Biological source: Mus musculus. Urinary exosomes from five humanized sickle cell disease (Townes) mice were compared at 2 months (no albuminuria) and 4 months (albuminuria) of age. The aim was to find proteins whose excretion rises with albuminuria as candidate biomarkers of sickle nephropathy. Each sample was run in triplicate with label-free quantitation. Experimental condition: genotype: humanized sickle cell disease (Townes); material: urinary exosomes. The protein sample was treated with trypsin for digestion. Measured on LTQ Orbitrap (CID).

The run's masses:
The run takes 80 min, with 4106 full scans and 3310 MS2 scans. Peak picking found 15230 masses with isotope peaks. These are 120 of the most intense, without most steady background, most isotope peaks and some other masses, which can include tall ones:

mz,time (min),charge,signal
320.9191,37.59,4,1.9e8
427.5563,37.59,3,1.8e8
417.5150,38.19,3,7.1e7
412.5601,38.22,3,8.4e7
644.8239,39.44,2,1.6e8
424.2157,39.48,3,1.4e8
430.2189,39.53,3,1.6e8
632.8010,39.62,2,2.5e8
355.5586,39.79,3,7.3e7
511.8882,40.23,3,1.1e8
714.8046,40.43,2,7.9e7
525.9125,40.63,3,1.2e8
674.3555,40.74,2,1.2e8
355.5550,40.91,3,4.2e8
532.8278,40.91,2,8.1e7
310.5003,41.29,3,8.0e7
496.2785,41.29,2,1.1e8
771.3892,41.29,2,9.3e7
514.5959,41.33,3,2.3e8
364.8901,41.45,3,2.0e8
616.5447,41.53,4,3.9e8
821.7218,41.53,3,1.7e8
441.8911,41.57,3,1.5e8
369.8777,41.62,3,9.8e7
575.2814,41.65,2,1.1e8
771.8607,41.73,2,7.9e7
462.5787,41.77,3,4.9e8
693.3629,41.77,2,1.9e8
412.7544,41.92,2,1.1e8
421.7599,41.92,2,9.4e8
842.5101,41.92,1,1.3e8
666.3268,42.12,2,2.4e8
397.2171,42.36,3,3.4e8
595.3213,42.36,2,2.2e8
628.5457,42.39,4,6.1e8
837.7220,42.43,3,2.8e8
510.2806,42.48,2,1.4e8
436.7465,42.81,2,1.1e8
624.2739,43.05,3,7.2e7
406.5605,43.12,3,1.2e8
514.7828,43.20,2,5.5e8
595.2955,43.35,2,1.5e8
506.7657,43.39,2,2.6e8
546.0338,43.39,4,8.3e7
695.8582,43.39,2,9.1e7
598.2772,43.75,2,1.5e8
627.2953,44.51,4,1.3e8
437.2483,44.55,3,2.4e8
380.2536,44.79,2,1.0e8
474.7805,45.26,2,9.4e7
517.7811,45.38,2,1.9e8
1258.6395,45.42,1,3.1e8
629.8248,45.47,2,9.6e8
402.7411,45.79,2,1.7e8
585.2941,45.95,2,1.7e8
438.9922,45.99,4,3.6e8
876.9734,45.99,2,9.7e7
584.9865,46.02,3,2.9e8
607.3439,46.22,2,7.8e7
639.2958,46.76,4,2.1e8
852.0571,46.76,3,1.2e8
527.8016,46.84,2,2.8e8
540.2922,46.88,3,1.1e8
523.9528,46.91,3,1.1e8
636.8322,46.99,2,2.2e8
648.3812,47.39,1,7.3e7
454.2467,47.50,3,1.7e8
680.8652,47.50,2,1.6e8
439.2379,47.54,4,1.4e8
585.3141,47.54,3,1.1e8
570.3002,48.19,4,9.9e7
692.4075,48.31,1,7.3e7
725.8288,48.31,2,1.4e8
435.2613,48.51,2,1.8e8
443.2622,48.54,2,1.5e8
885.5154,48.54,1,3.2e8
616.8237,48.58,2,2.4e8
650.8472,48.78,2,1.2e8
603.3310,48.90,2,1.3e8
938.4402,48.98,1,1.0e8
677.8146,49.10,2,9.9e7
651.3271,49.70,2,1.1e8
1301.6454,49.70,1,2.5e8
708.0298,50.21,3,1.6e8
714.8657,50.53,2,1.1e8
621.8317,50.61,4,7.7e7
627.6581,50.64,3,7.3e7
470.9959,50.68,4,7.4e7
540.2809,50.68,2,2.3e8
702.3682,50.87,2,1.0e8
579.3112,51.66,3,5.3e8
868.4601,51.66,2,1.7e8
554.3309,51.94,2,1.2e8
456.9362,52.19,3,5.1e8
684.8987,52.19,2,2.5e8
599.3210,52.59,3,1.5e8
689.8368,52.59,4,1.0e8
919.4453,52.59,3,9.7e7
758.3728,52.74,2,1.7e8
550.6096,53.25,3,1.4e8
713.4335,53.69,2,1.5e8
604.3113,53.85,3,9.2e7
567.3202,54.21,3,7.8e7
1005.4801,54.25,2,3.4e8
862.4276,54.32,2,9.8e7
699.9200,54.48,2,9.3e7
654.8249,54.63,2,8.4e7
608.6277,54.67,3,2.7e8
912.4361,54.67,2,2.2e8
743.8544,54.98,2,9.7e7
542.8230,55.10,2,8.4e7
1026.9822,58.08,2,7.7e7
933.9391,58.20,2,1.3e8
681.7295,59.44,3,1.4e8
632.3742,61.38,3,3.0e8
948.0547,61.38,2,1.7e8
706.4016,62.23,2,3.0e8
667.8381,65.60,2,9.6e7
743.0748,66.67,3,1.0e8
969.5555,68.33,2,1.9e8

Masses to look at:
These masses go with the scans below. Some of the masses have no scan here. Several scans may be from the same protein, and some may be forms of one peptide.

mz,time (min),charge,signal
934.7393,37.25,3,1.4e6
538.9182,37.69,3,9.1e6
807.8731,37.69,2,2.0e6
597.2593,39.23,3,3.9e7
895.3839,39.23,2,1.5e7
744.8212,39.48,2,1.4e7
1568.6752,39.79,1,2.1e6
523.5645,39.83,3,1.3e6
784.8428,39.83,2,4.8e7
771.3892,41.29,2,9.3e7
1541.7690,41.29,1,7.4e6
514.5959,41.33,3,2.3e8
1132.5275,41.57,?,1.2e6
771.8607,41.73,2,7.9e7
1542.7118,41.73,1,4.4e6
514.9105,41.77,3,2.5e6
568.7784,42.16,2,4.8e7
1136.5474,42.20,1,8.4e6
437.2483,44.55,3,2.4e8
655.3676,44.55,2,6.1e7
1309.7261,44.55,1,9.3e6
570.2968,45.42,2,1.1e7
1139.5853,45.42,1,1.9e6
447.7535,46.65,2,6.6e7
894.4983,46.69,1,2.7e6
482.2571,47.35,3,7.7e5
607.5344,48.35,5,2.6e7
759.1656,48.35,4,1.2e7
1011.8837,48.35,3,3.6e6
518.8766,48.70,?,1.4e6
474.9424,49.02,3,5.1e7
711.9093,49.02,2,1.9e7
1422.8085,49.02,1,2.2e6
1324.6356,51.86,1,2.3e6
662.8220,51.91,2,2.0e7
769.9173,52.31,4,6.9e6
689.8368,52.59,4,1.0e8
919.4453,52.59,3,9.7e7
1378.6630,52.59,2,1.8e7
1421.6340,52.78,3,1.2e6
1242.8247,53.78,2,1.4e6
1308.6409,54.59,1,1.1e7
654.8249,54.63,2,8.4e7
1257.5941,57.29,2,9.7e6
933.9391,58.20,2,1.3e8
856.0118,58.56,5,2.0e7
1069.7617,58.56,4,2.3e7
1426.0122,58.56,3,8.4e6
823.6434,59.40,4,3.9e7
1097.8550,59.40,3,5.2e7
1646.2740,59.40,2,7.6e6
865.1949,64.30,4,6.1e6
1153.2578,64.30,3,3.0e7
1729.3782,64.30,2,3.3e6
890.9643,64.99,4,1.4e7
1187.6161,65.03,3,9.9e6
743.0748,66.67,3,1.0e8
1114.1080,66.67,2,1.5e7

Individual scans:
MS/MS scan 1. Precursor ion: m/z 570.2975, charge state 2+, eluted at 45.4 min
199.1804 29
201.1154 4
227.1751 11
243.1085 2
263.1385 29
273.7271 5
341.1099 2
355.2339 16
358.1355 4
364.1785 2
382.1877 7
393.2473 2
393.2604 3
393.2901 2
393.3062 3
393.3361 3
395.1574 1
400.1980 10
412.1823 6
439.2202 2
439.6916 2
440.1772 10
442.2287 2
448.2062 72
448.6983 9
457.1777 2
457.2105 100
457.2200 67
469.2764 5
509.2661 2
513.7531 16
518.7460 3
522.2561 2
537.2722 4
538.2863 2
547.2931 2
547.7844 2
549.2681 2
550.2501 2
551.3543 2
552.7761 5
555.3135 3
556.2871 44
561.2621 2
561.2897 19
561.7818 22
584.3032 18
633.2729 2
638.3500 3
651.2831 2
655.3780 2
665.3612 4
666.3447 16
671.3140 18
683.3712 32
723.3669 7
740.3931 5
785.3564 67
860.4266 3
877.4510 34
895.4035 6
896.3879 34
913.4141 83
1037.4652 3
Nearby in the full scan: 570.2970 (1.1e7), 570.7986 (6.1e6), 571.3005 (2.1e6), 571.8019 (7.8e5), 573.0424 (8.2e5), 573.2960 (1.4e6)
Assignment: LIQNDVGHPF [very strong]
Source protein: Pro-epidermal growth factor (Egf, P01132)
Fragment annotation:
a2	199.1804
b2	227.1751
QN internal	243.1085
y2	263.1385
b3	355.2339
QND internal	358.1355
y3-H2O	382.1877
y3	400.1980
y8-H2O++	448.2062
y8-NH3++	448.6983
y8++	457.2105
y4	457.2200
b4	469.2764
y9++	513.7531
y5	556.2871
precursor-H2O++	561.2897
precursor-NH3++	561.7818
b5	584.3032
a6	655.3780
b6-H2O	665.3612
b6-NH3	666.3447
y6	671.3140
b6	683.3712
b7-NH3	723.3669
b7	740.3931
y7	785.3564
b8-NH3	860.4266
b8	877.4510
y8-H2O	895.4035
y8-NH3	896.3879
y8	913.4141

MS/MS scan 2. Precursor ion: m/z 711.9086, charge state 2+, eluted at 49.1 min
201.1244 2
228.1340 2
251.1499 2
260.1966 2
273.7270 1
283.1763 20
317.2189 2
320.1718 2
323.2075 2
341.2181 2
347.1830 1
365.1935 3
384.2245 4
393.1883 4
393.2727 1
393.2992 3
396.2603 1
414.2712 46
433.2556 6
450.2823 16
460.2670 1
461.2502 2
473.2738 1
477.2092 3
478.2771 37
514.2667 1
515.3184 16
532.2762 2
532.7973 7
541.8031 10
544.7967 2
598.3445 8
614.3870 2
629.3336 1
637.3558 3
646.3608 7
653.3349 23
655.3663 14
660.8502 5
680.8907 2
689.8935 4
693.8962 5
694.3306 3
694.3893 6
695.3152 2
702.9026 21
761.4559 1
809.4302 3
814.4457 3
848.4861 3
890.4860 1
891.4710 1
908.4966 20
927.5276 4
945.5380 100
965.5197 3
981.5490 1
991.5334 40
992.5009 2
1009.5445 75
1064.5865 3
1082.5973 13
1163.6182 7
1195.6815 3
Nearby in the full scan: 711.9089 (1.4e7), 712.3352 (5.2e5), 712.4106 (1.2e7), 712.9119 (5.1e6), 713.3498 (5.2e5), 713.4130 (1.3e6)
Assignment: INLHPSFVTPGKL [very strong]
Source protein: Pro-epidermal growth factor (Egf, P01132)
Fragment annotation:
VT internal	201.1244
b2	228.1340
LH internal	251.1499
y2	260.1966
PGK internal	283.1763
y3	317.2189
b3-H2O	323.2075
b3	341.2181
NLH internal	365.1935
TPGK internal	384.2245
y4-H2O	396.2603
y4	414.2712
a4	450.2823
b4-H2O	460.2670
b4-NH3	461.2502
y9++	473.2738
b4	478.2771
y5	515.3184
PSFVT internal	532.2762
y10-H2O++	532.7973
y10++	541.8031
b10-H2O++	544.7967
y11++	598.3445
y6	614.3870
b12-H2O++	637.3558
b12++	646.3608
y12++	655.3663
precursor-H2O++	702.9026
y7	761.4559
b7	809.4302
y8	848.4861
b8-H2O	890.4860
b8-NH3	891.4710
b8	908.4966
y9-H2O	927.5276
y9	945.5380
a9	981.5490
b9-H2O	991.5334
b9	1009.5445
y10-H2O	1064.5865
y10	1082.5973
b11	1163.6182
y11	1195.6815

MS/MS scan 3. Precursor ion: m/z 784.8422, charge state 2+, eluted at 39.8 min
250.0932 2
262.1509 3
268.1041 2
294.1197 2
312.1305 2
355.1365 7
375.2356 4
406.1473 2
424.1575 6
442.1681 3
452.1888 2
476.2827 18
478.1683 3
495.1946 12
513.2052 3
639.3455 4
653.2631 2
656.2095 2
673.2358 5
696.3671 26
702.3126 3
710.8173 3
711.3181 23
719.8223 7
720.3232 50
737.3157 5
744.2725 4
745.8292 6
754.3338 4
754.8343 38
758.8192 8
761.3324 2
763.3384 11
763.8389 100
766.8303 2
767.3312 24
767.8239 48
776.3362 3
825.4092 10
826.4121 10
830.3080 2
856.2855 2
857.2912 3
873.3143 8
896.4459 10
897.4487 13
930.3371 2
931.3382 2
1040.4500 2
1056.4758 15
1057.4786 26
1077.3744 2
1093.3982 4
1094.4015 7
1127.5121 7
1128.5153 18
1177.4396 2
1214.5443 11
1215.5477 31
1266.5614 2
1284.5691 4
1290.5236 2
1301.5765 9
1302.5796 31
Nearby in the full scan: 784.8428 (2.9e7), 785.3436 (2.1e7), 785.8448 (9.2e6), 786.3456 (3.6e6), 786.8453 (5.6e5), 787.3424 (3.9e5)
Assignment: [Carbamyl]-SHSSAC[Carbamidomethyl]AEGYTLSR [strong]
Source protein: Pro-epidermal growth factor (Egf, P01132)
Fragment annotation:
b2-H2O	250.0932
y2	262.1509
b2	268.1041
HSS-H2O internal	294.1197
HSS internal	312.1305
b3	355.1365
y3	375.2356
b4-H2O	424.1575
b4	442.1681
y4	476.2827
b5-H2O	495.1946
b5	513.2052
y5	639.3455
b6	673.2358
y6	696.3671
y13-H2O++	710.8173
y13++	719.8223
b7	744.2725
y7	825.4092
y7 M+1	826.4121
b8	873.3143
y8	896.4459
b9	930.3371
b9 M+1	931.3382
y9	1056.4758
b10	1093.3982
y10	1127.5121
y11	1214.5443
y12	1301.5765

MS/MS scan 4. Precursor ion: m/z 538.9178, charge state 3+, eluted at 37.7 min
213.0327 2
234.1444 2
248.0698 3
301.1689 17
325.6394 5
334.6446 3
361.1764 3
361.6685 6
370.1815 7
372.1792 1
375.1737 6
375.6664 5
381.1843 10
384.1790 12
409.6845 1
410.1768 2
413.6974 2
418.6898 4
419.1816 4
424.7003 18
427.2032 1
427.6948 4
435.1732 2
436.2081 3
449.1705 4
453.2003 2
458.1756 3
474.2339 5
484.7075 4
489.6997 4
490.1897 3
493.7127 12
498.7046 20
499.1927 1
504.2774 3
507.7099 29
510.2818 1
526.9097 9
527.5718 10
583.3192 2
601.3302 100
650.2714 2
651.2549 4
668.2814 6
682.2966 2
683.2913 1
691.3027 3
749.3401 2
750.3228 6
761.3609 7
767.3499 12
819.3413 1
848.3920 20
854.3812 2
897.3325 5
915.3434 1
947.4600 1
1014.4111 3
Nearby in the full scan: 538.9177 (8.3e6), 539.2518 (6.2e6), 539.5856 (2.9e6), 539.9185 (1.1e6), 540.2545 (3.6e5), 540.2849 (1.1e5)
Assignment: QC[Carbamidomethyl]HELVSC[Carbamidomethyl]PGNVSK [strong]
Source protein: Pro-epidermal growth factor (Egf, P01132)
Fragment annotation:
y2	234.1444
SC[Carbamidomethyl] internal	248.0698
y6++	301.1689
b5-H2O++	325.6394
b5++	334.6446
y7-H2O++	372.1792
b6-H2O++	375.1737
b6-NH3++	375.6664
y7++	381.1843
b6++	384.1790
b7-H2O++	418.6898
b7-NH3++	419.1816
y8++	424.7003
b7++	427.6948
y9++	474.2339
b8-H2O++	498.7046
b8-NH3++	499.1927
y5	504.2774
b8++	507.7099
y6-H2O	583.3192
y6	601.3302
b5-H2O	650.2714
b5-NH3	651.2549
b5	668.2814
b12-H2O++	682.2966
b12++	691.3027
b6-H2O	749.3401
b6-NH3	750.3228
y7	761.3609
b6	767.3499
y8	848.3920
b7	854.3812
y9	947.4600
b8	1014.4111

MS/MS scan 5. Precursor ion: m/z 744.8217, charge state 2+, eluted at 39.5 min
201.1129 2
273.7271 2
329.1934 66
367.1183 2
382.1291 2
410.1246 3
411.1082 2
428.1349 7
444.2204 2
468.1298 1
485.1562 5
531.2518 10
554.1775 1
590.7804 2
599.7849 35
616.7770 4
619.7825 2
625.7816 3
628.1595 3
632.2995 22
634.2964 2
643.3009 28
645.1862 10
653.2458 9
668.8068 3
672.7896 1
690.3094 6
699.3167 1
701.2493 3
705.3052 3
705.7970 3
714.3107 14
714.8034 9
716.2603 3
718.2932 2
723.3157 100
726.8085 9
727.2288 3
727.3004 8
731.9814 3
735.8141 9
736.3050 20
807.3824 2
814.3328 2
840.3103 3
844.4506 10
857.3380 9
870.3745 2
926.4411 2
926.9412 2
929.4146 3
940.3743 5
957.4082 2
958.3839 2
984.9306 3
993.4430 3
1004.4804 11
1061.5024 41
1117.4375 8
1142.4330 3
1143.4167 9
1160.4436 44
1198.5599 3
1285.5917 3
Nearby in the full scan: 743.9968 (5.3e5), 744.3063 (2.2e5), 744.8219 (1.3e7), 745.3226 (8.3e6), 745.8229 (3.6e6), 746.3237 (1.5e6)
Assignment: [Carbamyl]-C[Carbamidomethyl]SHGC[Carbamidomethyl]VLTSDGPR [strong]
Source protein: Pro-epidermal growth factor (Egf, P01132)
Fragment annotation:
y3	329.1934
b3-H2O	410.1246
b3	428.1349
y4	444.2204
b4	485.1562
y5	531.2518
y11-H2O++	590.7804
y11++	599.7849
y6	632.2995
y12-H2O++	634.2964
y12++	643.3009
b5	645.1862
precursor-H2O++	735.8141
precursor-NH3++	736.3050
y8	844.4506
b7	857.3380
b8-H2O	940.3743
b8	958.3839
y9	1004.4804
y10	1061.5024
b10-H2O	1142.4330
b10	1160.4436
y11	1198.5599
y12	1285.5917

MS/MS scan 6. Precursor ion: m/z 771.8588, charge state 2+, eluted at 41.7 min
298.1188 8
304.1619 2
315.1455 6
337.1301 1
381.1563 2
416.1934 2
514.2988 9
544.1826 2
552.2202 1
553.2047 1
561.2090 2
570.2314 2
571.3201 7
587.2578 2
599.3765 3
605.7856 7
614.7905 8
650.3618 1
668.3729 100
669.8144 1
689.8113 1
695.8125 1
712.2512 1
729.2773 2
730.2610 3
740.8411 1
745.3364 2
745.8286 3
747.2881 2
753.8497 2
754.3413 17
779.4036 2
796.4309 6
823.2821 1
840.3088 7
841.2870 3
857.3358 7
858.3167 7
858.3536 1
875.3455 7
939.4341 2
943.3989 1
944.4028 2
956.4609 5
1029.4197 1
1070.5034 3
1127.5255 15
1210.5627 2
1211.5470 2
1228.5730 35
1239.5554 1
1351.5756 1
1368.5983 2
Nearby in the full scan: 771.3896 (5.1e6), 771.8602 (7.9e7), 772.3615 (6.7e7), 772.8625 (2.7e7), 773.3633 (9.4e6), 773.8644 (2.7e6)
Assignment: WQTGNC[Carbamidomethyl]QPGPLER [very strong]
Source protein: Pro-epidermal growth factor (Egf, P01132)
Fragment annotation:
b2-NH3	298.1188
y2	304.1619
b2	315.1455
b3	416.1934
y4	514.2988
b5-NH3	570.2314
y5	571.3201
b5	587.2578
y11-H2O++	605.7856
y11++	614.7905
y6-H2O	650.3618
y6	668.3729
y12-H2O++	669.8144
b6-H2O	729.2773
b6-NH3	730.2610
b6	747.2881
y7-NH3	779.4036
y7	796.4309
b7-H2O	857.3358
b7-NH3	858.3167
b7	875.3455
y8-NH3	939.4341
y8	956.4609
b9	1029.4197
y9	1070.5034
y10	1127.5255
y11-H2O	1210.5627
y11-NH3	1211.5470
y11	1228.5730
b11	1239.5554
b12-NH3	1351.5756
b12	1368.5983

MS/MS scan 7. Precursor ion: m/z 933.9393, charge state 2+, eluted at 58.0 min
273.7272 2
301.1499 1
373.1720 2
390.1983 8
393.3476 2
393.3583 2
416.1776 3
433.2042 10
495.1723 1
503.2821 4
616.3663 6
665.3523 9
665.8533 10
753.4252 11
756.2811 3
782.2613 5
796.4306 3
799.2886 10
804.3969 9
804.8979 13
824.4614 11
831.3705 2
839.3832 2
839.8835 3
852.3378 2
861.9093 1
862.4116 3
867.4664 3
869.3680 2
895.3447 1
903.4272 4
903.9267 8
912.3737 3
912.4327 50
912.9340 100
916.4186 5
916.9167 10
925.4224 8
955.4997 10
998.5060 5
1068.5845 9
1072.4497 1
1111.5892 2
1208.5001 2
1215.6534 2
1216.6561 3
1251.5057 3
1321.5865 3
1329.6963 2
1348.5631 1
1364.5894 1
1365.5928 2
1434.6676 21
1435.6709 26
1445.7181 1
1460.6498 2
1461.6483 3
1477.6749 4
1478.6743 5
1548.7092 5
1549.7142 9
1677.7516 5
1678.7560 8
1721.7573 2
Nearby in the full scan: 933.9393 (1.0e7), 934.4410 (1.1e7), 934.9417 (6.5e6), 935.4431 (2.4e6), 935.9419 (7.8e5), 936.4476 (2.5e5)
Assignment: [Carbamyl]-TDYDNFLMAHLINEK [moderate]
Source protein: Major urinary protein 11 (Mup11, P04938) (or a close relative), if the peptide is right
Fragment annotation:
y3-NH3	373.1720
y3	390.1983
y4	503.2821
y5	616.3663
y11++	665.3523
y11++ M+1	665.8533
y6	753.4252
b6-NH3	782.2613
b6	799.2886
y13++	804.3969
y13++ M+1	804.8979
y7	824.4614
y14++	861.9093
b7-NH3	895.3447
b7	912.3737
precursor-NH3++	925.4224
y8	955.4997
y9	1068.5845
y10	1215.6534
y10 M+1	1216.6561
b10	1251.5057
y11	1329.6963
b11	1364.5894
b11 M+1	1365.5928
b12-NH3	1460.6498
b12-NH3 M+1	1461.6483
b12	1477.6749
b12 M+1	1478.6743

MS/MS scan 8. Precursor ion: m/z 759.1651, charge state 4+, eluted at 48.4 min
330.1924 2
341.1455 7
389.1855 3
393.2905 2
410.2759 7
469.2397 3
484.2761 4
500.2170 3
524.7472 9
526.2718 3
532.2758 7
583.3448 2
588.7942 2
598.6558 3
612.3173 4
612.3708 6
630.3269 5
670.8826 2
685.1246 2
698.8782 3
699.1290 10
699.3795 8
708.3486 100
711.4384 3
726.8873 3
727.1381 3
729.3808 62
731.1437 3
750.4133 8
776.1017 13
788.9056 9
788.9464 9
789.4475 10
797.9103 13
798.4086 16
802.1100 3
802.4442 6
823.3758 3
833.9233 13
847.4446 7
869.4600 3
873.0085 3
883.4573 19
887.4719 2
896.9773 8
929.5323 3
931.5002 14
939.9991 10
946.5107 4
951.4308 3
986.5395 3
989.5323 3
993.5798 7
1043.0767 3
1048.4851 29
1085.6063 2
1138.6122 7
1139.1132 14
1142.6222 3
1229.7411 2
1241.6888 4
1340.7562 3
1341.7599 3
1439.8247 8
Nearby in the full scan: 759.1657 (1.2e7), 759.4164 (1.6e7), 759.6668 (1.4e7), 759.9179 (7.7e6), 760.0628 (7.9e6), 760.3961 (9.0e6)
Assignment: LQGSMLKPSSLVVVHPLAKPGADPC[Carbamidomethyl]LYR [strong]
Source protein: Pro-epidermal growth factor (Egf, P01132)
Fragment annotation:
PGAD internal	341.1455
GSML internal	389.1855
PLAK internal	410.2759
PSSLV internal	484.2761
b5-NH3	500.2170
y9++	524.7472
y14+++	532.2758
PSSLVV internal	583.3448
y10++	588.7942
b6-H2O	612.3173
b6	630.3269
b13++	670.8826
y26++++	698.8782
y26++++ M+1	699.1290
y26++++ M+2	699.3795
y5	708.3486
y13++	729.3808
b23+++	776.1017
y14-H2O++	788.9056
b15++	788.9464
b15++ M+1	789.4475
y14++	797.9103
y14++ M+1	798.4086
y22+++	802.1100
y22+++ M+1	802.4442
y6	823.3758
y15++	847.4446
y16++	896.9773
b18++	929.5323
y26+++	931.5002
y17++	946.5107
y8	951.4308
b19++	993.5798
y9	1048.4851
y21++	1138.6122
y21++ M+1	1139.1132
b11	1142.6222
b12	1241.6888
b13	1340.7562
b13 M+1	1341.7599
b14	1439.8247

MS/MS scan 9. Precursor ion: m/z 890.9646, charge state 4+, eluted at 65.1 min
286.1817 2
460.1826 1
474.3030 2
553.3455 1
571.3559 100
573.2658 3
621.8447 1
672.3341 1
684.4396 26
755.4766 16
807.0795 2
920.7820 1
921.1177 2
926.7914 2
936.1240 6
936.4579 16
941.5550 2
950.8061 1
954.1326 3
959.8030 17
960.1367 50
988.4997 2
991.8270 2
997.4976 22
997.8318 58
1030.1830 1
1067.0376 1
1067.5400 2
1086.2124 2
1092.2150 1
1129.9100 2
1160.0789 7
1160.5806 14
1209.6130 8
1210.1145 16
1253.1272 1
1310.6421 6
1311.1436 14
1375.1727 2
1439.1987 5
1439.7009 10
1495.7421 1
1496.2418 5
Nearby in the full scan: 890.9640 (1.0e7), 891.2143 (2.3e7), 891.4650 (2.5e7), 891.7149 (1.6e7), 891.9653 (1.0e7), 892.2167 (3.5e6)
Assignment: LIQNDVGHPFSLAVFEDHLWVSDWAIPSVIR [strong]
Source protein: Pro-epidermal growth factor (Egf, P01132)
Fragment annotation:
y5++	286.1817
SDWA internal	460.1826
y4	474.3030
y5-H2O	553.3455
y5	571.3559
y11++	621.8447
y6	684.4396
y7	755.4766
b24+++	936.1240
b24+++ M+1	936.4579
y8	941.5550
b25+++	959.8030
b25+++ M+1	960.1367
b26+++	997.4976
b26+++ M+1	997.8318
b19++	1067.0376
b19++ M+1	1067.5400
b20++	1160.0789
b20++ M+1	1160.5806
b21++	1209.6130
b21++ M+1	1210.1145
b22++	1253.1272
b23++	1310.6421
b23++ M+1	1311.1436
b25++	1439.1987
b25++ M+1	1439.7009
b26++	1495.7421
b26++ M+1	1496.2418

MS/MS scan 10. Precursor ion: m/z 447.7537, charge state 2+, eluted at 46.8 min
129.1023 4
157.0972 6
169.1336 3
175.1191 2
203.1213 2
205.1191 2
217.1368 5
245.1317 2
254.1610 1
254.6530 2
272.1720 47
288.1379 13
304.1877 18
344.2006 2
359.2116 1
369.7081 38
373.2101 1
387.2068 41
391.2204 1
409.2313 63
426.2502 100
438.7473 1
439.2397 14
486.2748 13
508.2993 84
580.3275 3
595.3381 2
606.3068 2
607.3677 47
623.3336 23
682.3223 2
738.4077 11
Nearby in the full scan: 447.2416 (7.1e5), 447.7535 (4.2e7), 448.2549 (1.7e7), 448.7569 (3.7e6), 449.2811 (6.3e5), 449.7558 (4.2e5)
Assignment: [Carbamyl]-LMVVHPR [strong]
Source protein: Pro-epidermal growth factor (Egf, P01132)
Fragment annotation:
a1	129.1023
b1	157.0972
y1	175.1191
y2-H2O	254.1610
y4++	254.6530
y2	272.1720
b2	288.1379
y5++	304.1877
a3	359.2116
y6++	369.7081
b3	387.2068
y3-H2O	391.2204
y3	409.2313
precursor-H2O++	438.7473
precursor-NH3++	439.2397
b4	486.2748
y4	508.2993
a5	595.3381
y5	607.3677
b5	623.3336
y6	738.4077

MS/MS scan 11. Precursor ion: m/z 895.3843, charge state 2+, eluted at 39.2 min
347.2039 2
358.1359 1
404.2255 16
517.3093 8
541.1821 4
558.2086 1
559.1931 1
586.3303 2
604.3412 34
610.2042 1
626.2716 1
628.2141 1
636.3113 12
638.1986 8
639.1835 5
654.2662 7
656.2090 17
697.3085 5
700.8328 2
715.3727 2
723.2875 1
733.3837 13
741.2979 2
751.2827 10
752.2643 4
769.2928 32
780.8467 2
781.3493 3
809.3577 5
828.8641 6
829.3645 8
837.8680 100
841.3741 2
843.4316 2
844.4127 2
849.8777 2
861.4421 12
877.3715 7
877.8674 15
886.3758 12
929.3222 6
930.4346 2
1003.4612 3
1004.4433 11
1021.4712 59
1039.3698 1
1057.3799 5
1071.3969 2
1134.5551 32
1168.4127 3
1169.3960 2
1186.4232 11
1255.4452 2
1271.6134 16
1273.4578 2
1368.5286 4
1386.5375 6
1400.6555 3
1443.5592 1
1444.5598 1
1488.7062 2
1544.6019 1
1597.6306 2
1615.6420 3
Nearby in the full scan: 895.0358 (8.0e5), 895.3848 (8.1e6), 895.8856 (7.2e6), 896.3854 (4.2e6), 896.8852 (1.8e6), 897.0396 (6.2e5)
Assignment: N[Deamidated]GGC[Carbamidomethyl]EHIC[Carbamidomethyl]QESLGTAR [very strong]
Source protein: Pro-epidermal growth factor (Egf, P01132)
Fragment annotation:
y3	347.2039
y4	404.2255
y5	517.3093
y6-H2O	586.3303
y6	604.3412
a6	628.2141
y11++	636.3113
b6-H2O	638.1986
b6-NH3	639.1835
b6	656.2090
y12++	700.8328
y7-H2O	715.3727
y7	733.3837
a7	741.2979
b7-H2O	751.2827
b7-NH3	752.2643
b7	769.2928
y13++	780.8467
y13++ M+1	781.3493
y14++	809.3577
y15-H2O++	828.8641
y15-H2O++ M+1	829.3645
y15++	837.8680
y8-H2O	843.4316
y8-NH3	844.4127
y8	861.4421
precursor-H2O++	886.3758
b8	929.3222
y9-H2O	1003.4612
y9-NH3	1004.4433
y9	1021.4712
b9-H2O	1039.3698
b9	1057.3799
y10	1134.5551
b10-H2O	1168.4127
b10-NH3	1169.3960
b10	1186.4232
b11-H2O	1255.4452
y11	1271.6134
b11	1273.4578
b12-H2O	1368.5286
b12	1386.5375
y12	1400.6555
b13	1443.5592
b13 M+1	1444.5598
b14	1544.6019
b15-H2O	1597.6306
b15	1615.6420

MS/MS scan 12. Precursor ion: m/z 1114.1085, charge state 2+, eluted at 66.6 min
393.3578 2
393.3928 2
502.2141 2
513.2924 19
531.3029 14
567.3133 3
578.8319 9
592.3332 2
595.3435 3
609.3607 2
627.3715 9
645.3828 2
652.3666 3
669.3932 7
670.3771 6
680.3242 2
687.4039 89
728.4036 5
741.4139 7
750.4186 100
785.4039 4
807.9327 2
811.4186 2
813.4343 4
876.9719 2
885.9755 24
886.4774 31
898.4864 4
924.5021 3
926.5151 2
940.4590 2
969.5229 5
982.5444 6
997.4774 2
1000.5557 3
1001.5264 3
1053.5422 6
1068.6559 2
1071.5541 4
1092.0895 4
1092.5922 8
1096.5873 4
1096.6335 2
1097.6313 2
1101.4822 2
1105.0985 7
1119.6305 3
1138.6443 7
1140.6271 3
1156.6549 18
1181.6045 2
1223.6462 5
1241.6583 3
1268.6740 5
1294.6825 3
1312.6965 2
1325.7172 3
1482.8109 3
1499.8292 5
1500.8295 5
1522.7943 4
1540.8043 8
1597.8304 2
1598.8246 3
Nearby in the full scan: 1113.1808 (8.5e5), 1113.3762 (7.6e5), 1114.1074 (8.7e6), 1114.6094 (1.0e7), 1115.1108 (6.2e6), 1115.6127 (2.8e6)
Assignment: LITEGVDTLEGLALDWIGRR [strong]
Source protein: Pro-epidermal growth factor (Egf, P01132)
Fragment annotation:
WIGR internal	513.2924
y10++	578.8319
b6-H2O	595.3435
y5-NH3	670.3771
y5	687.4039
y13-H2O++	741.4139
y13++	750.4186
y6-NH3	785.4039
y14++	807.9327
b8-H2O	811.4186
y16-H2O++	876.9719
y16++	885.9755
y16++ M+1	886.4774
y7-NH3	898.4864
b9-H2O	924.5021
y8-NH3	969.5229
b10-H2O	1053.5422
b10	1071.5541
precursor-H2O++	1105.0985
y10-H2O	1138.6443
y10	1156.6549
b12-H2O	1223.6462
b12	1241.6583
y11-NH3	1268.6740
b13-H2O	1294.6825
b13	1312.6965
y13-NH3	1482.8109
y13	1499.8292
y13 M+1	1500.8295
b15-H2O	1522.7943
b15	1540.8043
y14-NH3	1597.8304
y14-NH3 M+1	1598.8246

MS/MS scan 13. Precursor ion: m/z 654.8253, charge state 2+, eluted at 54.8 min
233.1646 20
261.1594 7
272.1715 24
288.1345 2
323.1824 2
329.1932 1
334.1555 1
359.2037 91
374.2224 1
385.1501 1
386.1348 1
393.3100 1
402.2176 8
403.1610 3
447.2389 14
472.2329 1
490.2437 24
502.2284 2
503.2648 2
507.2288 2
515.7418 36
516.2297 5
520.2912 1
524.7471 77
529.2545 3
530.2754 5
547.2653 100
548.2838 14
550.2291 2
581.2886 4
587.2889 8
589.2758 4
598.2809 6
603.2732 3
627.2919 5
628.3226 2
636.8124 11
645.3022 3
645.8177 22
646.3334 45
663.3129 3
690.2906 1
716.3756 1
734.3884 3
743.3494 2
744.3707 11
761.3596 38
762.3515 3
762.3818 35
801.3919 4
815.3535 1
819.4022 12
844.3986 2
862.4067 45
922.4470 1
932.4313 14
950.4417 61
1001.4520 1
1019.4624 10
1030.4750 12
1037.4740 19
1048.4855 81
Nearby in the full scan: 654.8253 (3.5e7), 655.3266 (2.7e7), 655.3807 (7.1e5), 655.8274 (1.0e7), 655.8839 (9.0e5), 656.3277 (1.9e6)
Assignment: LFWTDVGMSPR [very strong]
Source protein: Pro-epidermal growth factor (Egf, P01132)
Fragment annotation:
a2	233.1646
b2	261.1594
y2	272.1715
WT internal	288.1345
FW internal	334.1555
y3	359.2037
WTD-H2O internal	385.1501
WTD internal	403.1610
b3	447.2389
y4-H2O	472.2329
y4	490.2437
WTDV internal	502.2284
y9-H2O++	515.7418
y9-NH3++	516.2297
a4	520.2912
y9++	524.7471
y5-H2O	529.2545
b4-H2O	530.2754
y5	547.2653
b4	548.2838
FWTD internal	550.2291
y10-H2O++	589.2758
y10++	598.2809
y6-H2O	628.3226
b5-H2O	645.3022
precursor-H2O++	645.8177
y6	646.3334
b5	663.3129
a6	734.3884
y7-H2O	743.3494
b6-H2O	744.3707
y7	761.3596
b6	762.3818
b7-H2O	801.3919
b7	819.4022
y8-H2O	844.3986
y8	862.4067
a8	922.4470
b8-H2O	932.4313
b8	950.4417
b9-H2O	1019.4624
y9-H2O	1030.4750
b9	1037.4740
y9	1048.4855

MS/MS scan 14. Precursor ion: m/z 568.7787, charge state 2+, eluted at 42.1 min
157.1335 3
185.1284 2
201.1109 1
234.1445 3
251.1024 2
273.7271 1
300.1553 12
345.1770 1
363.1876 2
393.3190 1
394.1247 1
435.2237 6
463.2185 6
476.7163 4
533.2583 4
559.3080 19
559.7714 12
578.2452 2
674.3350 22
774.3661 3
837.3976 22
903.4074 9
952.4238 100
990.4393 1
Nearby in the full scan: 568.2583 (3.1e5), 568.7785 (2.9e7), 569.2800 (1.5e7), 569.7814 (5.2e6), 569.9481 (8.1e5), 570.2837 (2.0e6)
Assignment: ALDYDPVESK [very strong]
Source protein: Pro-epidermal growth factor (Egf, P01132)
Fragment annotation:
a2	157.1335
b2	185.1284
y2	234.1445
b3	300.1553
y3-H2O	345.1770
y3	363.1876
DYD internal	394.1247
a4	435.2237
b4	463.2185
y8++	476.7163
y9++	533.2583
y5	559.3080
precursor-H2O++	559.7714
b5	578.2452
y6	674.3350
b7	774.3661
y7	837.3976
b8	903.4074
y8	952.4238
b9	990.4393

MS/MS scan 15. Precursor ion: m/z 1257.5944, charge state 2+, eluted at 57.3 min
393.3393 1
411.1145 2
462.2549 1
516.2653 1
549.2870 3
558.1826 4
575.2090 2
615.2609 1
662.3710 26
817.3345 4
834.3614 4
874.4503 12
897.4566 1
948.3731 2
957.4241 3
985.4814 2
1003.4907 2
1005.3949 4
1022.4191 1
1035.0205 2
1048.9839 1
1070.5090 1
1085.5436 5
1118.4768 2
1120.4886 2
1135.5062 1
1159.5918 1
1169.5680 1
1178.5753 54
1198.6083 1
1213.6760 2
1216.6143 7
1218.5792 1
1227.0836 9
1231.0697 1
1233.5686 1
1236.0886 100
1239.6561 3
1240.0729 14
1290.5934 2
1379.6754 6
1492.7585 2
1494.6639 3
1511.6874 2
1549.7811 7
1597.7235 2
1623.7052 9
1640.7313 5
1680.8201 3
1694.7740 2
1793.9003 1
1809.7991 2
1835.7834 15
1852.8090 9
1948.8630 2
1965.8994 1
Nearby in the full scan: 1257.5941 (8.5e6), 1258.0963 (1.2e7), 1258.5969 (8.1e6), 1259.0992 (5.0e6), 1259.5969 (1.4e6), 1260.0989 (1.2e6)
Assignment: [Carbamyl]-DGETFQLMGLYGREPDLSSDIK [weak]
Source protein: Major urinary protein 11 (Mup11, P04938) (or a close relative), if the peptide is right
Fragment annotation:
y4	462.2549
y5	549.2870
b5-H2O	575.2090
PDLSSD internal	615.2609
y6	662.3710
b7-NH3	817.3345
b7	834.3614
y8	874.4503
y16++	897.4566
b8-NH3	948.3731
y9-H2O	985.4814
y9	1003.4907
b9-NH3	1005.3949
b9	1022.4191
y18++	1035.0205
y19++	1085.5436
b10-NH3	1118.4768
b10	1135.5062
y10	1159.5918
y21-H2O++	1169.5680
y21++	1178.5753
y11-H2O	1198.6083
y11	1216.6143
y12	1379.6754
y13	1492.7585
b13-NH3	1494.6639
b13	1511.6874
y14	1549.7811
b14-NH3	1623.7052
b14	1640.7313
y15	1680.8201
y16	1793.9003
b16-NH3	1835.7834
b16	1852.8090
b17-NH3	1948.8630
b17	1965.8994

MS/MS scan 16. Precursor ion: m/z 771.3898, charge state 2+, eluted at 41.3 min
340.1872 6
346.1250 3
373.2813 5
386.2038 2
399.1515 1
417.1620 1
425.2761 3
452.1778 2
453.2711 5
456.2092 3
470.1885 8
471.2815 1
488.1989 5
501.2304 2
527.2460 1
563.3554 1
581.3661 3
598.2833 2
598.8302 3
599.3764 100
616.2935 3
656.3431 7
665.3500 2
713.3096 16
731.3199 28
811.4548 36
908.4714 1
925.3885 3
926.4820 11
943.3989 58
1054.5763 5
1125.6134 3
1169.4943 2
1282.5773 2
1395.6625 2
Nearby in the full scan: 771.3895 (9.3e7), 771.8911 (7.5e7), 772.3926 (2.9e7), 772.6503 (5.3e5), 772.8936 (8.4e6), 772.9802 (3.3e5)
Assignment: TEDAAKDPDPELLK [very strong]
Source protein: Pro-epidermal growth factor (Egf, P01132)
Fragment annotation:
PEL internal	340.1872
b3	346.1250
y3	373.2813
DAAK internal	386.2038
b4-H2O	399.1515
b4	417.1620
PELL internal	453.2711
KDPD internal	456.2092
b5-H2O	470.1885
b5	488.1989
y5-H2O	581.3661
b6-H2O	598.2833
y11++	598.8302
y5	599.3764
b6	616.2935
y12++	656.3431
PDPELL internal	665.3500
b7-H2O	713.3096
b7	731.3199
y7	811.4548
y8-H2O	908.4714
b9-H2O	925.3885
y8	926.4820
b9	943.3989
y9	1054.5763
y10	1125.6134
b11	1169.4943
b12	1282.5773
b13	1395.6625

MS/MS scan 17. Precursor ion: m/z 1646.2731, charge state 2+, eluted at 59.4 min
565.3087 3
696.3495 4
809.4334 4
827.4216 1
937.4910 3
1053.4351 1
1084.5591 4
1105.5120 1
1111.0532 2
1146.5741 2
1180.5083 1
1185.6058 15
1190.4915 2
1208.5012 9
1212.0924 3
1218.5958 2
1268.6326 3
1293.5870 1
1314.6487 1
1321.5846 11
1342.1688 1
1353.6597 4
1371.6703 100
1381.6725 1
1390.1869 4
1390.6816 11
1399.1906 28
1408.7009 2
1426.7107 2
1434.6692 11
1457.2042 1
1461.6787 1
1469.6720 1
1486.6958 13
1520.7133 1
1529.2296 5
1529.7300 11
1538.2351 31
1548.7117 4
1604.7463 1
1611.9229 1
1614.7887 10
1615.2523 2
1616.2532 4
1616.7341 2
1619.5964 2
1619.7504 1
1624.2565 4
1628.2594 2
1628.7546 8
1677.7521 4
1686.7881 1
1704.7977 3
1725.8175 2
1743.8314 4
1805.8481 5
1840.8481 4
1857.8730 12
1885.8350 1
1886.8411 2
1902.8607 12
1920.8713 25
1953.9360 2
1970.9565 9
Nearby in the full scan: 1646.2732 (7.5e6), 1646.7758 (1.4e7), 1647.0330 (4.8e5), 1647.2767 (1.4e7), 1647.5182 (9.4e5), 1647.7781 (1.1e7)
Assignment: TDYDNFLMAHLINEKDGETFQLMGLYGR [very strong]
Source protein: Major urinary protein 11 (Mup11, P04938) (or a close relative)
Fragment annotation:
y5	565.3087
y6	696.3495
y7	809.4334
y8	937.4910
b9-H2O	1053.4351
y9	1084.5591
y19++	1111.0532
y20++	1146.5741
a10	1180.5083
y10	1185.6058
b10-H2O	1190.4915
b10	1208.5012
y21++	1212.0924
y22++	1268.6326
a11	1293.5870
y11	1314.6487
b11	1321.5846
y23++	1342.1688
y12-H2O	1353.6597
y12	1371.6703
y24-H2O++	1390.1869
y24-NH3++	1390.6816
y24++	1399.1906
b12	1434.6692
y13-NH3	1469.6720
y13	1486.6958
a13	1520.7133
y26-H2O++	1529.2296
y26-NH3++	1529.7300
y26++	1538.2351
b13	1548.7117
y14	1614.7887
b14	1677.7521
y15-H2O	1725.8175
y15	1743.8314
b15	1805.8481
y16-NH3	1840.8481
y16	1857.8730
b16-H2O	1902.8607
b16	1920.8713
y17-NH3	1953.9360
y17	1970.9565

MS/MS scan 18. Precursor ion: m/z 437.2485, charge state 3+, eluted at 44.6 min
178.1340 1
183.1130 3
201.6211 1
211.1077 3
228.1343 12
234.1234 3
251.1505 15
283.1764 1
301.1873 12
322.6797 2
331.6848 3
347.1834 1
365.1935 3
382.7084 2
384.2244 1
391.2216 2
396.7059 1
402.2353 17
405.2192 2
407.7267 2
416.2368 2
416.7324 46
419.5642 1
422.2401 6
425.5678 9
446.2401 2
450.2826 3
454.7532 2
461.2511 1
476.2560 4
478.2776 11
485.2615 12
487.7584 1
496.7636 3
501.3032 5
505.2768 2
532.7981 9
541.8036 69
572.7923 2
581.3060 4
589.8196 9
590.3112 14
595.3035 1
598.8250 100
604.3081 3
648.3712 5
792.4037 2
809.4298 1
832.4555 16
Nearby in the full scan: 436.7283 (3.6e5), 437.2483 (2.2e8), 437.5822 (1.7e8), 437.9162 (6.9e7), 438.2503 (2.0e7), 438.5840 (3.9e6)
Against scan 2, the neutral mass is about 113.08 Da lighter. Shared peaks include that scan's b2, b4 and b7. Moved by the same mass: that scan's y4 to 301.1873 (y3 here), y5 to 402.2353 (y4 here), y6 to 501.3032 (y5 here), y7 to 648.3712 (y6 here), y9 to 832.4555 (y8 here).
Assignment: INLHPSFVTPGK [very strong]
Source protein: Pro-epidermal growth factor (Egf, P01132)
Fragment annotation:
y4++	201.6211
b2-NH3	211.1077
b2	228.1343
LH internal	251.1505
y3-H2O	283.1764
y3	301.1873
b6-H2O++	322.6797
b6++	331.6848
NLH internal	365.1935
y4-H2O	384.2244
b7-NH3++	396.7059
y4	402.2353
b7++	405.2192
y8-H2O++	407.7267
y8++	416.7324
b8-NH3++	446.2401
a4	450.2826
b8++	454.7532
b4-NH3	461.2511
y9-H2O++	476.2560
b4	478.2776
y9++	485.2615
b9-NH3++	496.7636
y5	501.3032
b9++	505.2768
y10-H2O++	532.7981
y10++	541.8036
y11-H2O++	589.8196
y11-NH3++	590.3112
y11++	598.8250
y6	648.3712
b7-NH3	792.4037
b7	809.4298
y8	832.4555

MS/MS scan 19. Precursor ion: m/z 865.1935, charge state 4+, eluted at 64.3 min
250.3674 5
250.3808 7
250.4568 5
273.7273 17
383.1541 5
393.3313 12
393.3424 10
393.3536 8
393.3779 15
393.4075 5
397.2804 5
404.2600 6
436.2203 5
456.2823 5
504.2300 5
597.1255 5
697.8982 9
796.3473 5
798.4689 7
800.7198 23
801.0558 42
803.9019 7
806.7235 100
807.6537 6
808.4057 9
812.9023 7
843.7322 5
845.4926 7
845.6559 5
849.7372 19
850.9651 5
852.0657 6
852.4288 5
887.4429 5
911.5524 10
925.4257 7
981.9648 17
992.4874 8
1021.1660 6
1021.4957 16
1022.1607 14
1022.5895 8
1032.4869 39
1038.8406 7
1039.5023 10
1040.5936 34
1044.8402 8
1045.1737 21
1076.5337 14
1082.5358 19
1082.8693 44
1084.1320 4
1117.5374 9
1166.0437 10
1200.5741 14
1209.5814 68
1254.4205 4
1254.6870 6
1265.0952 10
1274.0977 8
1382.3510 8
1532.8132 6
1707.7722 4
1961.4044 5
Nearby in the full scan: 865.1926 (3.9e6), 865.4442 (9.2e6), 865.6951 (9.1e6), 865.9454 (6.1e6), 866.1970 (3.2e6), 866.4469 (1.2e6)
Assignment: VLIASSNLLEPSGITIDYLTDTLYWC[Carbamidomethyl]DTKR [strong]
Source protein: Pro-epidermal growth factor (Egf, P01132)
Fragment annotation:
b4	397.2804
y3	404.2600
b8	798.4689
y20+++	806.7235
y21+++	849.7372
b9	911.5524
y14++	925.4257
y15++	981.9648
y26+++	1021.1660
y26+++ M+1	1021.4957
b10-H2O	1022.5895
y16++	1032.4869
b10	1040.5936
y27+++	1044.8402
y27+++ M+1	1045.1737
y28+++	1082.5358
y28+++ M+1	1082.8693
y18++	1117.5374
y20-H2O++	1200.5741
y20++	1209.5814
y21-H2O++	1265.0952
y21++	1274.0977

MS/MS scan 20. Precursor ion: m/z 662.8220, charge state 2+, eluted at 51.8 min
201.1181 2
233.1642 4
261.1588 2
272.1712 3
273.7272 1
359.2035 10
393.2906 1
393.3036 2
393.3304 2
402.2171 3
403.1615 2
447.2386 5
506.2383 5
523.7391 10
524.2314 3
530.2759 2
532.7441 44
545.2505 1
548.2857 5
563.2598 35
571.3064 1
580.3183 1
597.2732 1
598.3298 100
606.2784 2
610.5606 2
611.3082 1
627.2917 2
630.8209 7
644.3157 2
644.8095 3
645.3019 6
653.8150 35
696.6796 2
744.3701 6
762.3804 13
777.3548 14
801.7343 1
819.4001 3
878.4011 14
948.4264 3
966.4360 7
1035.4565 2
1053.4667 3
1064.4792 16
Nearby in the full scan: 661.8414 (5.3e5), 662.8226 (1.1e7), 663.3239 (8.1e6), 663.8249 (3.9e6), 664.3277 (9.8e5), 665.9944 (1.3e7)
Against scan 13, the neutral mass is about 15.99 Da heavier. Shared peaks include that scan's b2, b3, b4, b6, b7, y2 and y3. Shifted by that mass: scan 13's b8 to 966.4360, b9 to 1053.4667, y4 to 506.2383, y5 to 563.2598, y7 to 777.3548.
Assignment: LFWTDVGM[Oxidation]SPR [very strong]
Source protein: Pro-epidermal growth factor (Egf, P01132)
Fragment annotation:
a2	233.1642
b2	261.1588
y2	272.1712
y3	359.2035
WTD internal	403.1615
b3	447.2386
y4	506.2383
y9-H2O++	523.7391
y9-NH3++	524.2314
b4-H2O	530.2759
y9++	532.7441
y5-H2O	545.2505
b4	548.2857
y5	563.2598
y10-H2O++	597.2732
y6-CH4SO	598.3298
y10++	606.2784
precursor-CH4SO++	630.8209
y6-H2O	644.3157
b5-H2O	645.3019
precursor-H2O++	653.8150
b6-H2O	744.3701
b6	762.3804
y7	777.3548
b7	819.4001
y8	878.4011
b8-H2O	948.4264
b8	966.4360
b9-H2O	1035.4565
b9	1053.4667
y9	1064.4792

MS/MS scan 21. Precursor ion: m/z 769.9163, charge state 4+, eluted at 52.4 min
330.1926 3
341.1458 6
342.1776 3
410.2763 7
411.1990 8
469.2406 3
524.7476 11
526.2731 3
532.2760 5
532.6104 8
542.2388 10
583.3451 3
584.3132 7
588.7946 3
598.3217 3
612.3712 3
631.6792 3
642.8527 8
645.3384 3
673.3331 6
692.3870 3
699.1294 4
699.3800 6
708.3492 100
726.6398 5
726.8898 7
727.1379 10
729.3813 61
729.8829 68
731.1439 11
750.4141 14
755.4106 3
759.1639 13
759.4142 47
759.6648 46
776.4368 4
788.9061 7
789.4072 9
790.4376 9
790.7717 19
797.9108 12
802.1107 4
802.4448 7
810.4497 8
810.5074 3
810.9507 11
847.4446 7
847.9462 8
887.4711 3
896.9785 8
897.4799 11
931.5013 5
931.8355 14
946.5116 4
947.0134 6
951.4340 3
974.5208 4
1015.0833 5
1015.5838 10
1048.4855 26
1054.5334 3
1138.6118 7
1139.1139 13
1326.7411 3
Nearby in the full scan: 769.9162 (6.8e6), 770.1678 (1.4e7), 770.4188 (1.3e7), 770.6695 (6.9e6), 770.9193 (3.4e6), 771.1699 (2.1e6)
Assignment: [Carbamyl]-LQGSMLKPSSLVVVHPLAKPGADPC[Carbamidomethyl]LYR [very weak]
Source protein: Pro-epidermal growth factor (Egf, P01132), if the peptide is right
Fragment annotation:
PGAD internal	341.1458
b3	342.1776
PLAK internal	410.2763
b4-H2O	411.1990
y9++	524.7476
y14+++	532.2760
y14+++ M+1	532.6104
b5-H2O	542.2388
PSSLVV internal	583.3451
b11-H2O++	584.3132
y10++	588.7946
y16+++	598.3217
b12++	642.8527
a6	645.3384
b6	673.3331
b13++	692.3870
y5	708.3492
y13++	729.3813
y13++ M+1	729.8829
y21+++	759.4142
y14-H2O++	788.9061
y14-H2O++ M+1	789.4072
b23+++	790.4376
b23+++ M+1	790.7717
y14++	797.9108
y22+++	802.1107
y22+++ M+1	802.4448
b15++	810.4497
b15++ M+1	810.9507
y15++	847.4446
y15++ M+1	847.9462
y16++	896.9785
y16++ M+1	897.4799
y26+++	931.5013
y26+++ M+1	931.8355
y17++	946.5116
y17++ M+1	947.0134
y8	951.4340
b19++	1015.0833
b19++ M+1	1015.5838
y9	1048.4855
b10-H2O	1054.5334
y21++	1138.6118
y21++ M+1	1139.1139

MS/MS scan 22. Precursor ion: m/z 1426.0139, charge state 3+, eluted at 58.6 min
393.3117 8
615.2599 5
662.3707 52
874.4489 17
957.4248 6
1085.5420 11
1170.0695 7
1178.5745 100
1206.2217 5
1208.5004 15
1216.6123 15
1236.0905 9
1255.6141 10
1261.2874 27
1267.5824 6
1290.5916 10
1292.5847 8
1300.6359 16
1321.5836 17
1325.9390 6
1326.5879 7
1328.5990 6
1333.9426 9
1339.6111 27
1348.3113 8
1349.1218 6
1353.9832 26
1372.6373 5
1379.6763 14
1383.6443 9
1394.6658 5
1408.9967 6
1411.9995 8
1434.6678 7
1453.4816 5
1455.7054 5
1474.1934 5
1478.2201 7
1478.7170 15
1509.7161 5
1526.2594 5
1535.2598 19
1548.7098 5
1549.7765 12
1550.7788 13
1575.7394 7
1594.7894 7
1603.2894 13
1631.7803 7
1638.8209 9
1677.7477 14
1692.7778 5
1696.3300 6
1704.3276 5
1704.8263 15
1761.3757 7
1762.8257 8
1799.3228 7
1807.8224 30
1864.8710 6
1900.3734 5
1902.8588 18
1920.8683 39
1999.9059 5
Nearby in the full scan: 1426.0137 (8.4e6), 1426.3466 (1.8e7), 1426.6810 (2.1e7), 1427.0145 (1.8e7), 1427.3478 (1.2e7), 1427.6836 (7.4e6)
Compared with scan 17, the neutral mass is about 984.49 Da heavier. Shared peaks include scan 17's b10, b11, b12, b13, b14 and b16. Shifted by that mass, divided by the ion's charge: scan 17's y5 to 1549.7765 (y14 here), y19++ to 1603.2894 (y28++ here), y20++ to 1638.8209 (y29++ here), y21++ to 1704.3276 (y30++ here).
Assignment: TDYDNFLMAHLINEKDGETFQLMGLYGREPDLSSDIK [strong]
Source protein: Major urinary protein 11 (Mup11, P04938) (or a close relative)
Fragment annotation:
PDLSSD internal	615.2599
y6	662.3707
y8	874.4489
y19++	1085.5420
y21-NH3++	1170.0695
y21++	1178.5745
b10	1208.5004
y11	1216.6123
y22++	1236.0905
b11	1321.5836
y35+++	1353.9832
y12	1379.6763
b12	1434.6678
y26++	1478.2201
y26++ M+1	1478.7170
y27-NH3++	1526.2594
b13	1548.7098
y14	1549.7765
y14 M+1	1550.7788
y28-NH3++	1594.7894
y28++	1603.2894
y29++	1638.8209
b14	1677.7477
b29-H2O++	1692.7778
y30++	1704.3276
y30++ M+1	1704.8263
b31-NH3++	1799.3228
b31++	1807.8224
b16-H2O	1902.8588
b16	1920.8683
b35-H2O++	1999.9059

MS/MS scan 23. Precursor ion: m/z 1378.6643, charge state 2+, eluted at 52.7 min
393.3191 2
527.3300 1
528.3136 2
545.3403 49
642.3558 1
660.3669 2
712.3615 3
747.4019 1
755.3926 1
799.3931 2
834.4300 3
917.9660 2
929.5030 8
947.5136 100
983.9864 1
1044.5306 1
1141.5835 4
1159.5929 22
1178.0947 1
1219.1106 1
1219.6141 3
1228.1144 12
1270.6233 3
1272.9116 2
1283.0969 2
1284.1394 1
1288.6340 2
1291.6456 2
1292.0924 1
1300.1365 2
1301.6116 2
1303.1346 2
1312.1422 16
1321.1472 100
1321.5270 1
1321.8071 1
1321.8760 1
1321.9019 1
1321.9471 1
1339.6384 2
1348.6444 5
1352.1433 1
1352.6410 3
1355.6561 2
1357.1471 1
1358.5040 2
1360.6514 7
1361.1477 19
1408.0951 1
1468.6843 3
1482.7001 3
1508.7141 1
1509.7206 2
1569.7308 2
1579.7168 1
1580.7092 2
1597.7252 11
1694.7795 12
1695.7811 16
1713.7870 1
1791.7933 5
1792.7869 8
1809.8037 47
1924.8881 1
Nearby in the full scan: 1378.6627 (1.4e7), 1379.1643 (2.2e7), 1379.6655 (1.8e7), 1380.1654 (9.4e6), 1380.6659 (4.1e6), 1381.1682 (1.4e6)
Assignment: DGETFQLMGLYGREPDLSSDIKER [strong]
Source protein: Major urinary protein 11 (Mup11, P04938) (or a close relative)
Fragment annotation:
y4-H2O	527.3300
y4-NH3	528.3136
y4	545.3403
y5-H2O	642.3558
y5	660.3669
y6	747.4019
y7	834.4300
y16++	917.9660
y8-H2O	929.5030
y8	947.5136
y9-H2O	1044.5306
y10-H2O	1141.5835
y10	1159.5929
y21-H2O++	1219.1106
y21-H2O++ M+1	1219.6141
y21++	1228.1144
y11-H2O	1270.6233
b23-NH3++	1283.0969
y11	1288.6340
y23-H2O++	1312.1422
y23++	1321.1472
b13	1468.6843
a14	1569.7308
b14-H2O	1579.7168
b14-NH3	1580.7092
b14	1597.7252
b15	1694.7795
b15 M+1	1695.7811
b16-H2O	1791.7933
b16-NH3	1792.7869
b16	1809.8037

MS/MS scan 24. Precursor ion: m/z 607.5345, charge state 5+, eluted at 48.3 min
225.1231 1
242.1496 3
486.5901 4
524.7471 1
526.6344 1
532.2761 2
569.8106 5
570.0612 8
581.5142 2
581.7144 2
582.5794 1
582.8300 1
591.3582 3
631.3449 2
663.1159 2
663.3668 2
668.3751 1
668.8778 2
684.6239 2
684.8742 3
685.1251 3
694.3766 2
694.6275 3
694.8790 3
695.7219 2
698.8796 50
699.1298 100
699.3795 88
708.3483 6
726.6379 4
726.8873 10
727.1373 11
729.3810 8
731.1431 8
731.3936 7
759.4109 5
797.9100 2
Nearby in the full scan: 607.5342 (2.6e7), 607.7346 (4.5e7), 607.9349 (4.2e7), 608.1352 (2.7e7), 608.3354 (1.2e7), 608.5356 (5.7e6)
The same neutral mass as scan 8, in a different charge state and at about the same time. Shared peaks include that scan's y5, y9++, y13++, y14++ and y14+++.
Assignment: LQGSMLKPSSLVVVHPLAKPGADPC[Carbamidomethyl]LYR [strong]
Source protein: Pro-epidermal growth factor (Egf, P01132)
Fragment annotation:
b2-NH3	225.1231
b2	242.1496
y13+++	486.5901
y9++	524.7471
y14+++	532.2761
y17+++	631.3449
y5	708.3483
y13++	729.3810
y21+++	759.4109
y14++	797.9100

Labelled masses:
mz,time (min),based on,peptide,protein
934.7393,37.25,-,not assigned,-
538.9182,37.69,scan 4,QC[Carbamidomethyl]HELVSC[Carbamidomethyl]PGNVSK,Egf
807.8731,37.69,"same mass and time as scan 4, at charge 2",QC[Carbamidomethyl]HELVSC[Carbamidomethyl]PGNVSK,Egf
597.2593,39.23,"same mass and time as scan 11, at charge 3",N[Deamidated]GGC[Carbamidomethyl]EHIC[Carbamidomethyl]QESLGTAR,Egf
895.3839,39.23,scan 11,N[Deamidated]GGC[Carbamidomethyl]EHIC[Carbamidomethyl]QESLGTAR,Egf
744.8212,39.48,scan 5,[Carbamyl]-C[Carbamidomethyl]SHGC[Carbamidomethyl]VLTSDGPR,Egf
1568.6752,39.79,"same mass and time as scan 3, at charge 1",[Carbamyl]-SHSSAC[Carbamidomethyl]AEGYTLSR,Egf
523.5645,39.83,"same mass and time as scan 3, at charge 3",[Carbamyl]-SHSSAC[Carbamidomethyl]AEGYTLSR,Egf
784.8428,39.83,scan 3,[Carbamyl]-SHSSAC[Carbamidomethyl]AEGYTLSR,Egf
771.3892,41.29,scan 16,TEDAAKDPDPELLK,Egf
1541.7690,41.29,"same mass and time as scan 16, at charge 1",TEDAAKDPDPELLK,Egf
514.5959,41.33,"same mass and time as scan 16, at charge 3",TEDAAKDPDPELLK,Egf
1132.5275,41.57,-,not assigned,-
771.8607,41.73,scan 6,WQTGNC[Carbamidomethyl]QPGPLER,Egf
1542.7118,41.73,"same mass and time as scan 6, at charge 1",WQTGNC[Carbamidomethyl]QPGPLER,Egf
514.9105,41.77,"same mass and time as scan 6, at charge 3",WQTGNC[Carbamidomethyl]QPGPLER,Egf
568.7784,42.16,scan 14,ALDYDPVESK,Egf
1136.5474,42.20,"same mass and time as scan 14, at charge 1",ALDYDPVESK,Egf
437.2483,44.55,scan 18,INLHPSFVTPGK,Egf
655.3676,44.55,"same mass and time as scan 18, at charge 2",INLHPSFVTPGK,Egf
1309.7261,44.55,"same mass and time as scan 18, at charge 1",INLHPSFVTPGK,Egf
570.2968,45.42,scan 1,LIQNDVGHPF,Egf
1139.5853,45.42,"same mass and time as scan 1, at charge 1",LIQNDVGHPF,Egf
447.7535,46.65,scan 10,[Carbamyl]-LMVVHPR,Egf
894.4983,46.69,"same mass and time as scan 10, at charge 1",[Carbamyl]-LMVVHPR,Egf
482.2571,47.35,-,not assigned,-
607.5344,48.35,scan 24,LQGSMLKPSSLVVVHPLAKPGADPC[Carbamidomethyl]LYR,Egf
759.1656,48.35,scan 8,LQGSMLKPSSLVVVHPLAKPGADPC[Carbamidomethyl]LYR,Egf
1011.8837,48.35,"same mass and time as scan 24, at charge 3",LQGSMLKPSSLVVVHPLAKPGADPC[Carbamidomethyl]LYR,Egf
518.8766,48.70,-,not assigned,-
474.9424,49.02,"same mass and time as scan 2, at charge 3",INLHPSFVTPGKL,Egf
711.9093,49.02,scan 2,INLHPSFVTPGKL,Egf
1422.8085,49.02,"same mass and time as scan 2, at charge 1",INLHPSFVTPGKL,Egf
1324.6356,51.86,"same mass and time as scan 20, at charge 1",LFWTDVGM[Oxidation]SPR,Egf
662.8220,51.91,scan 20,LFWTDVGM[Oxidation]SPR,Egf
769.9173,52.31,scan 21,[Carbamyl]-LQGSMLKPSSLVVVHPLAKPGADPC[Carbamidomethyl]LYR (only a guess),"Egf, if the peptide is right"
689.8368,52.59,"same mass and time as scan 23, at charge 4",DGETFQLMGLYGREPDLSSDIKER,Mup11 (or a close relative)
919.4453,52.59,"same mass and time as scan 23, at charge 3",DGETFQLMGLYGREPDLSSDIKER,Mup11 (or a close relative)
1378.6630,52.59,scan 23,DGETFQLMGLYGREPDLSSDIKER,Mup11 (or a close relative)
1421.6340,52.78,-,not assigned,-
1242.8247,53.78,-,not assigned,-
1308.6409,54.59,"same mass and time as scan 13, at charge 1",LFWTDVGMSPR,Egf
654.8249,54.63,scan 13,LFWTDVGMSPR,Egf
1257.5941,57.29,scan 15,[Carbamyl]-DGETFQLMGLYGREPDLSSDIK (uncertain),"Mup11 (or a close relative), if the peptide is right"
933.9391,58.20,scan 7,[Carbamyl]-TDYDNFLMAHLINEK (uncertain),"Mup11 (or a close relative), if the peptide is right"
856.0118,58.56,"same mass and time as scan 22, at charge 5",TDYDNFLMAHLINEKDGETFQLMGLYGREPDLSSDIK,Mup11 (or a close relative)
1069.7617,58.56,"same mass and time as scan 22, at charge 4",TDYDNFLMAHLINEKDGETFQLMGLYGREPDLSSDIK,Mup11 (or a close relative)
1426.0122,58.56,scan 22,TDYDNFLMAHLINEKDGETFQLMGLYGREPDLSSDIK,Mup11 (or a close relative)
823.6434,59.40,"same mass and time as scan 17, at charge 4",TDYDNFLMAHLINEKDGETFQLMGLYGR,Mup11 (or a close relative)
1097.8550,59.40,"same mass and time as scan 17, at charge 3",TDYDNFLMAHLINEKDGETFQLMGLYGR,Mup11 (or a close relative)
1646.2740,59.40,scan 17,TDYDNFLMAHLINEKDGETFQLMGLYGR,Mup11 (or a close relative)
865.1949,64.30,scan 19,VLIASSNLLEPSGITIDYLTDTLYWC[Carbamidomethyl]DTKR,Egf
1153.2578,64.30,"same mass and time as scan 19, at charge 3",VLIASSNLLEPSGITIDYLTDTLYWC[Carbamidomethyl]DTKR,Egf
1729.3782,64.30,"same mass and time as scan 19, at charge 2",VLIASSNLLEPSGITIDYLTDTLYWC[Carbamidomethyl]DTKR,Egf
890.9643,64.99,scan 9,LIQNDVGHPFSLAVFEDHLWVSDWAIPSVIR,Egf
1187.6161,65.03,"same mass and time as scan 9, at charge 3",LIQNDVGHPFSLAVFEDHLWVSDWAIPSVIR,Egf
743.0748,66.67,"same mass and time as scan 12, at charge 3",LITEGVDTLEGLALDWIGRR,Egf
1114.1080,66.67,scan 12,LITEGVDTLEGLALDWIGRR,Egf

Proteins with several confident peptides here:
- Scans 1, 2, 3, 4, 5, 6, 8, 9, 10, 11, 12, 13, 14, 16, 18, 19, 20 and 24: 16 peptides of Pro-epidermal growth factor (Egf, P01132). These scans cover residues 29-41, 289-307, 312-325, 342-355, 400-426, 522-531, 555-574, 618-628, 640-669, 685-715 and 727-770 of its 1217 residues. Scan 21 may belong here too.
- Scans 17, 22 and 23: 3 peptides of Major urinary protein 11 (Mup11, P04938). These scans cover residues 114-152 of its 181 residues. Each could also come from a close relative. Scans 7 and 15 may belong here too.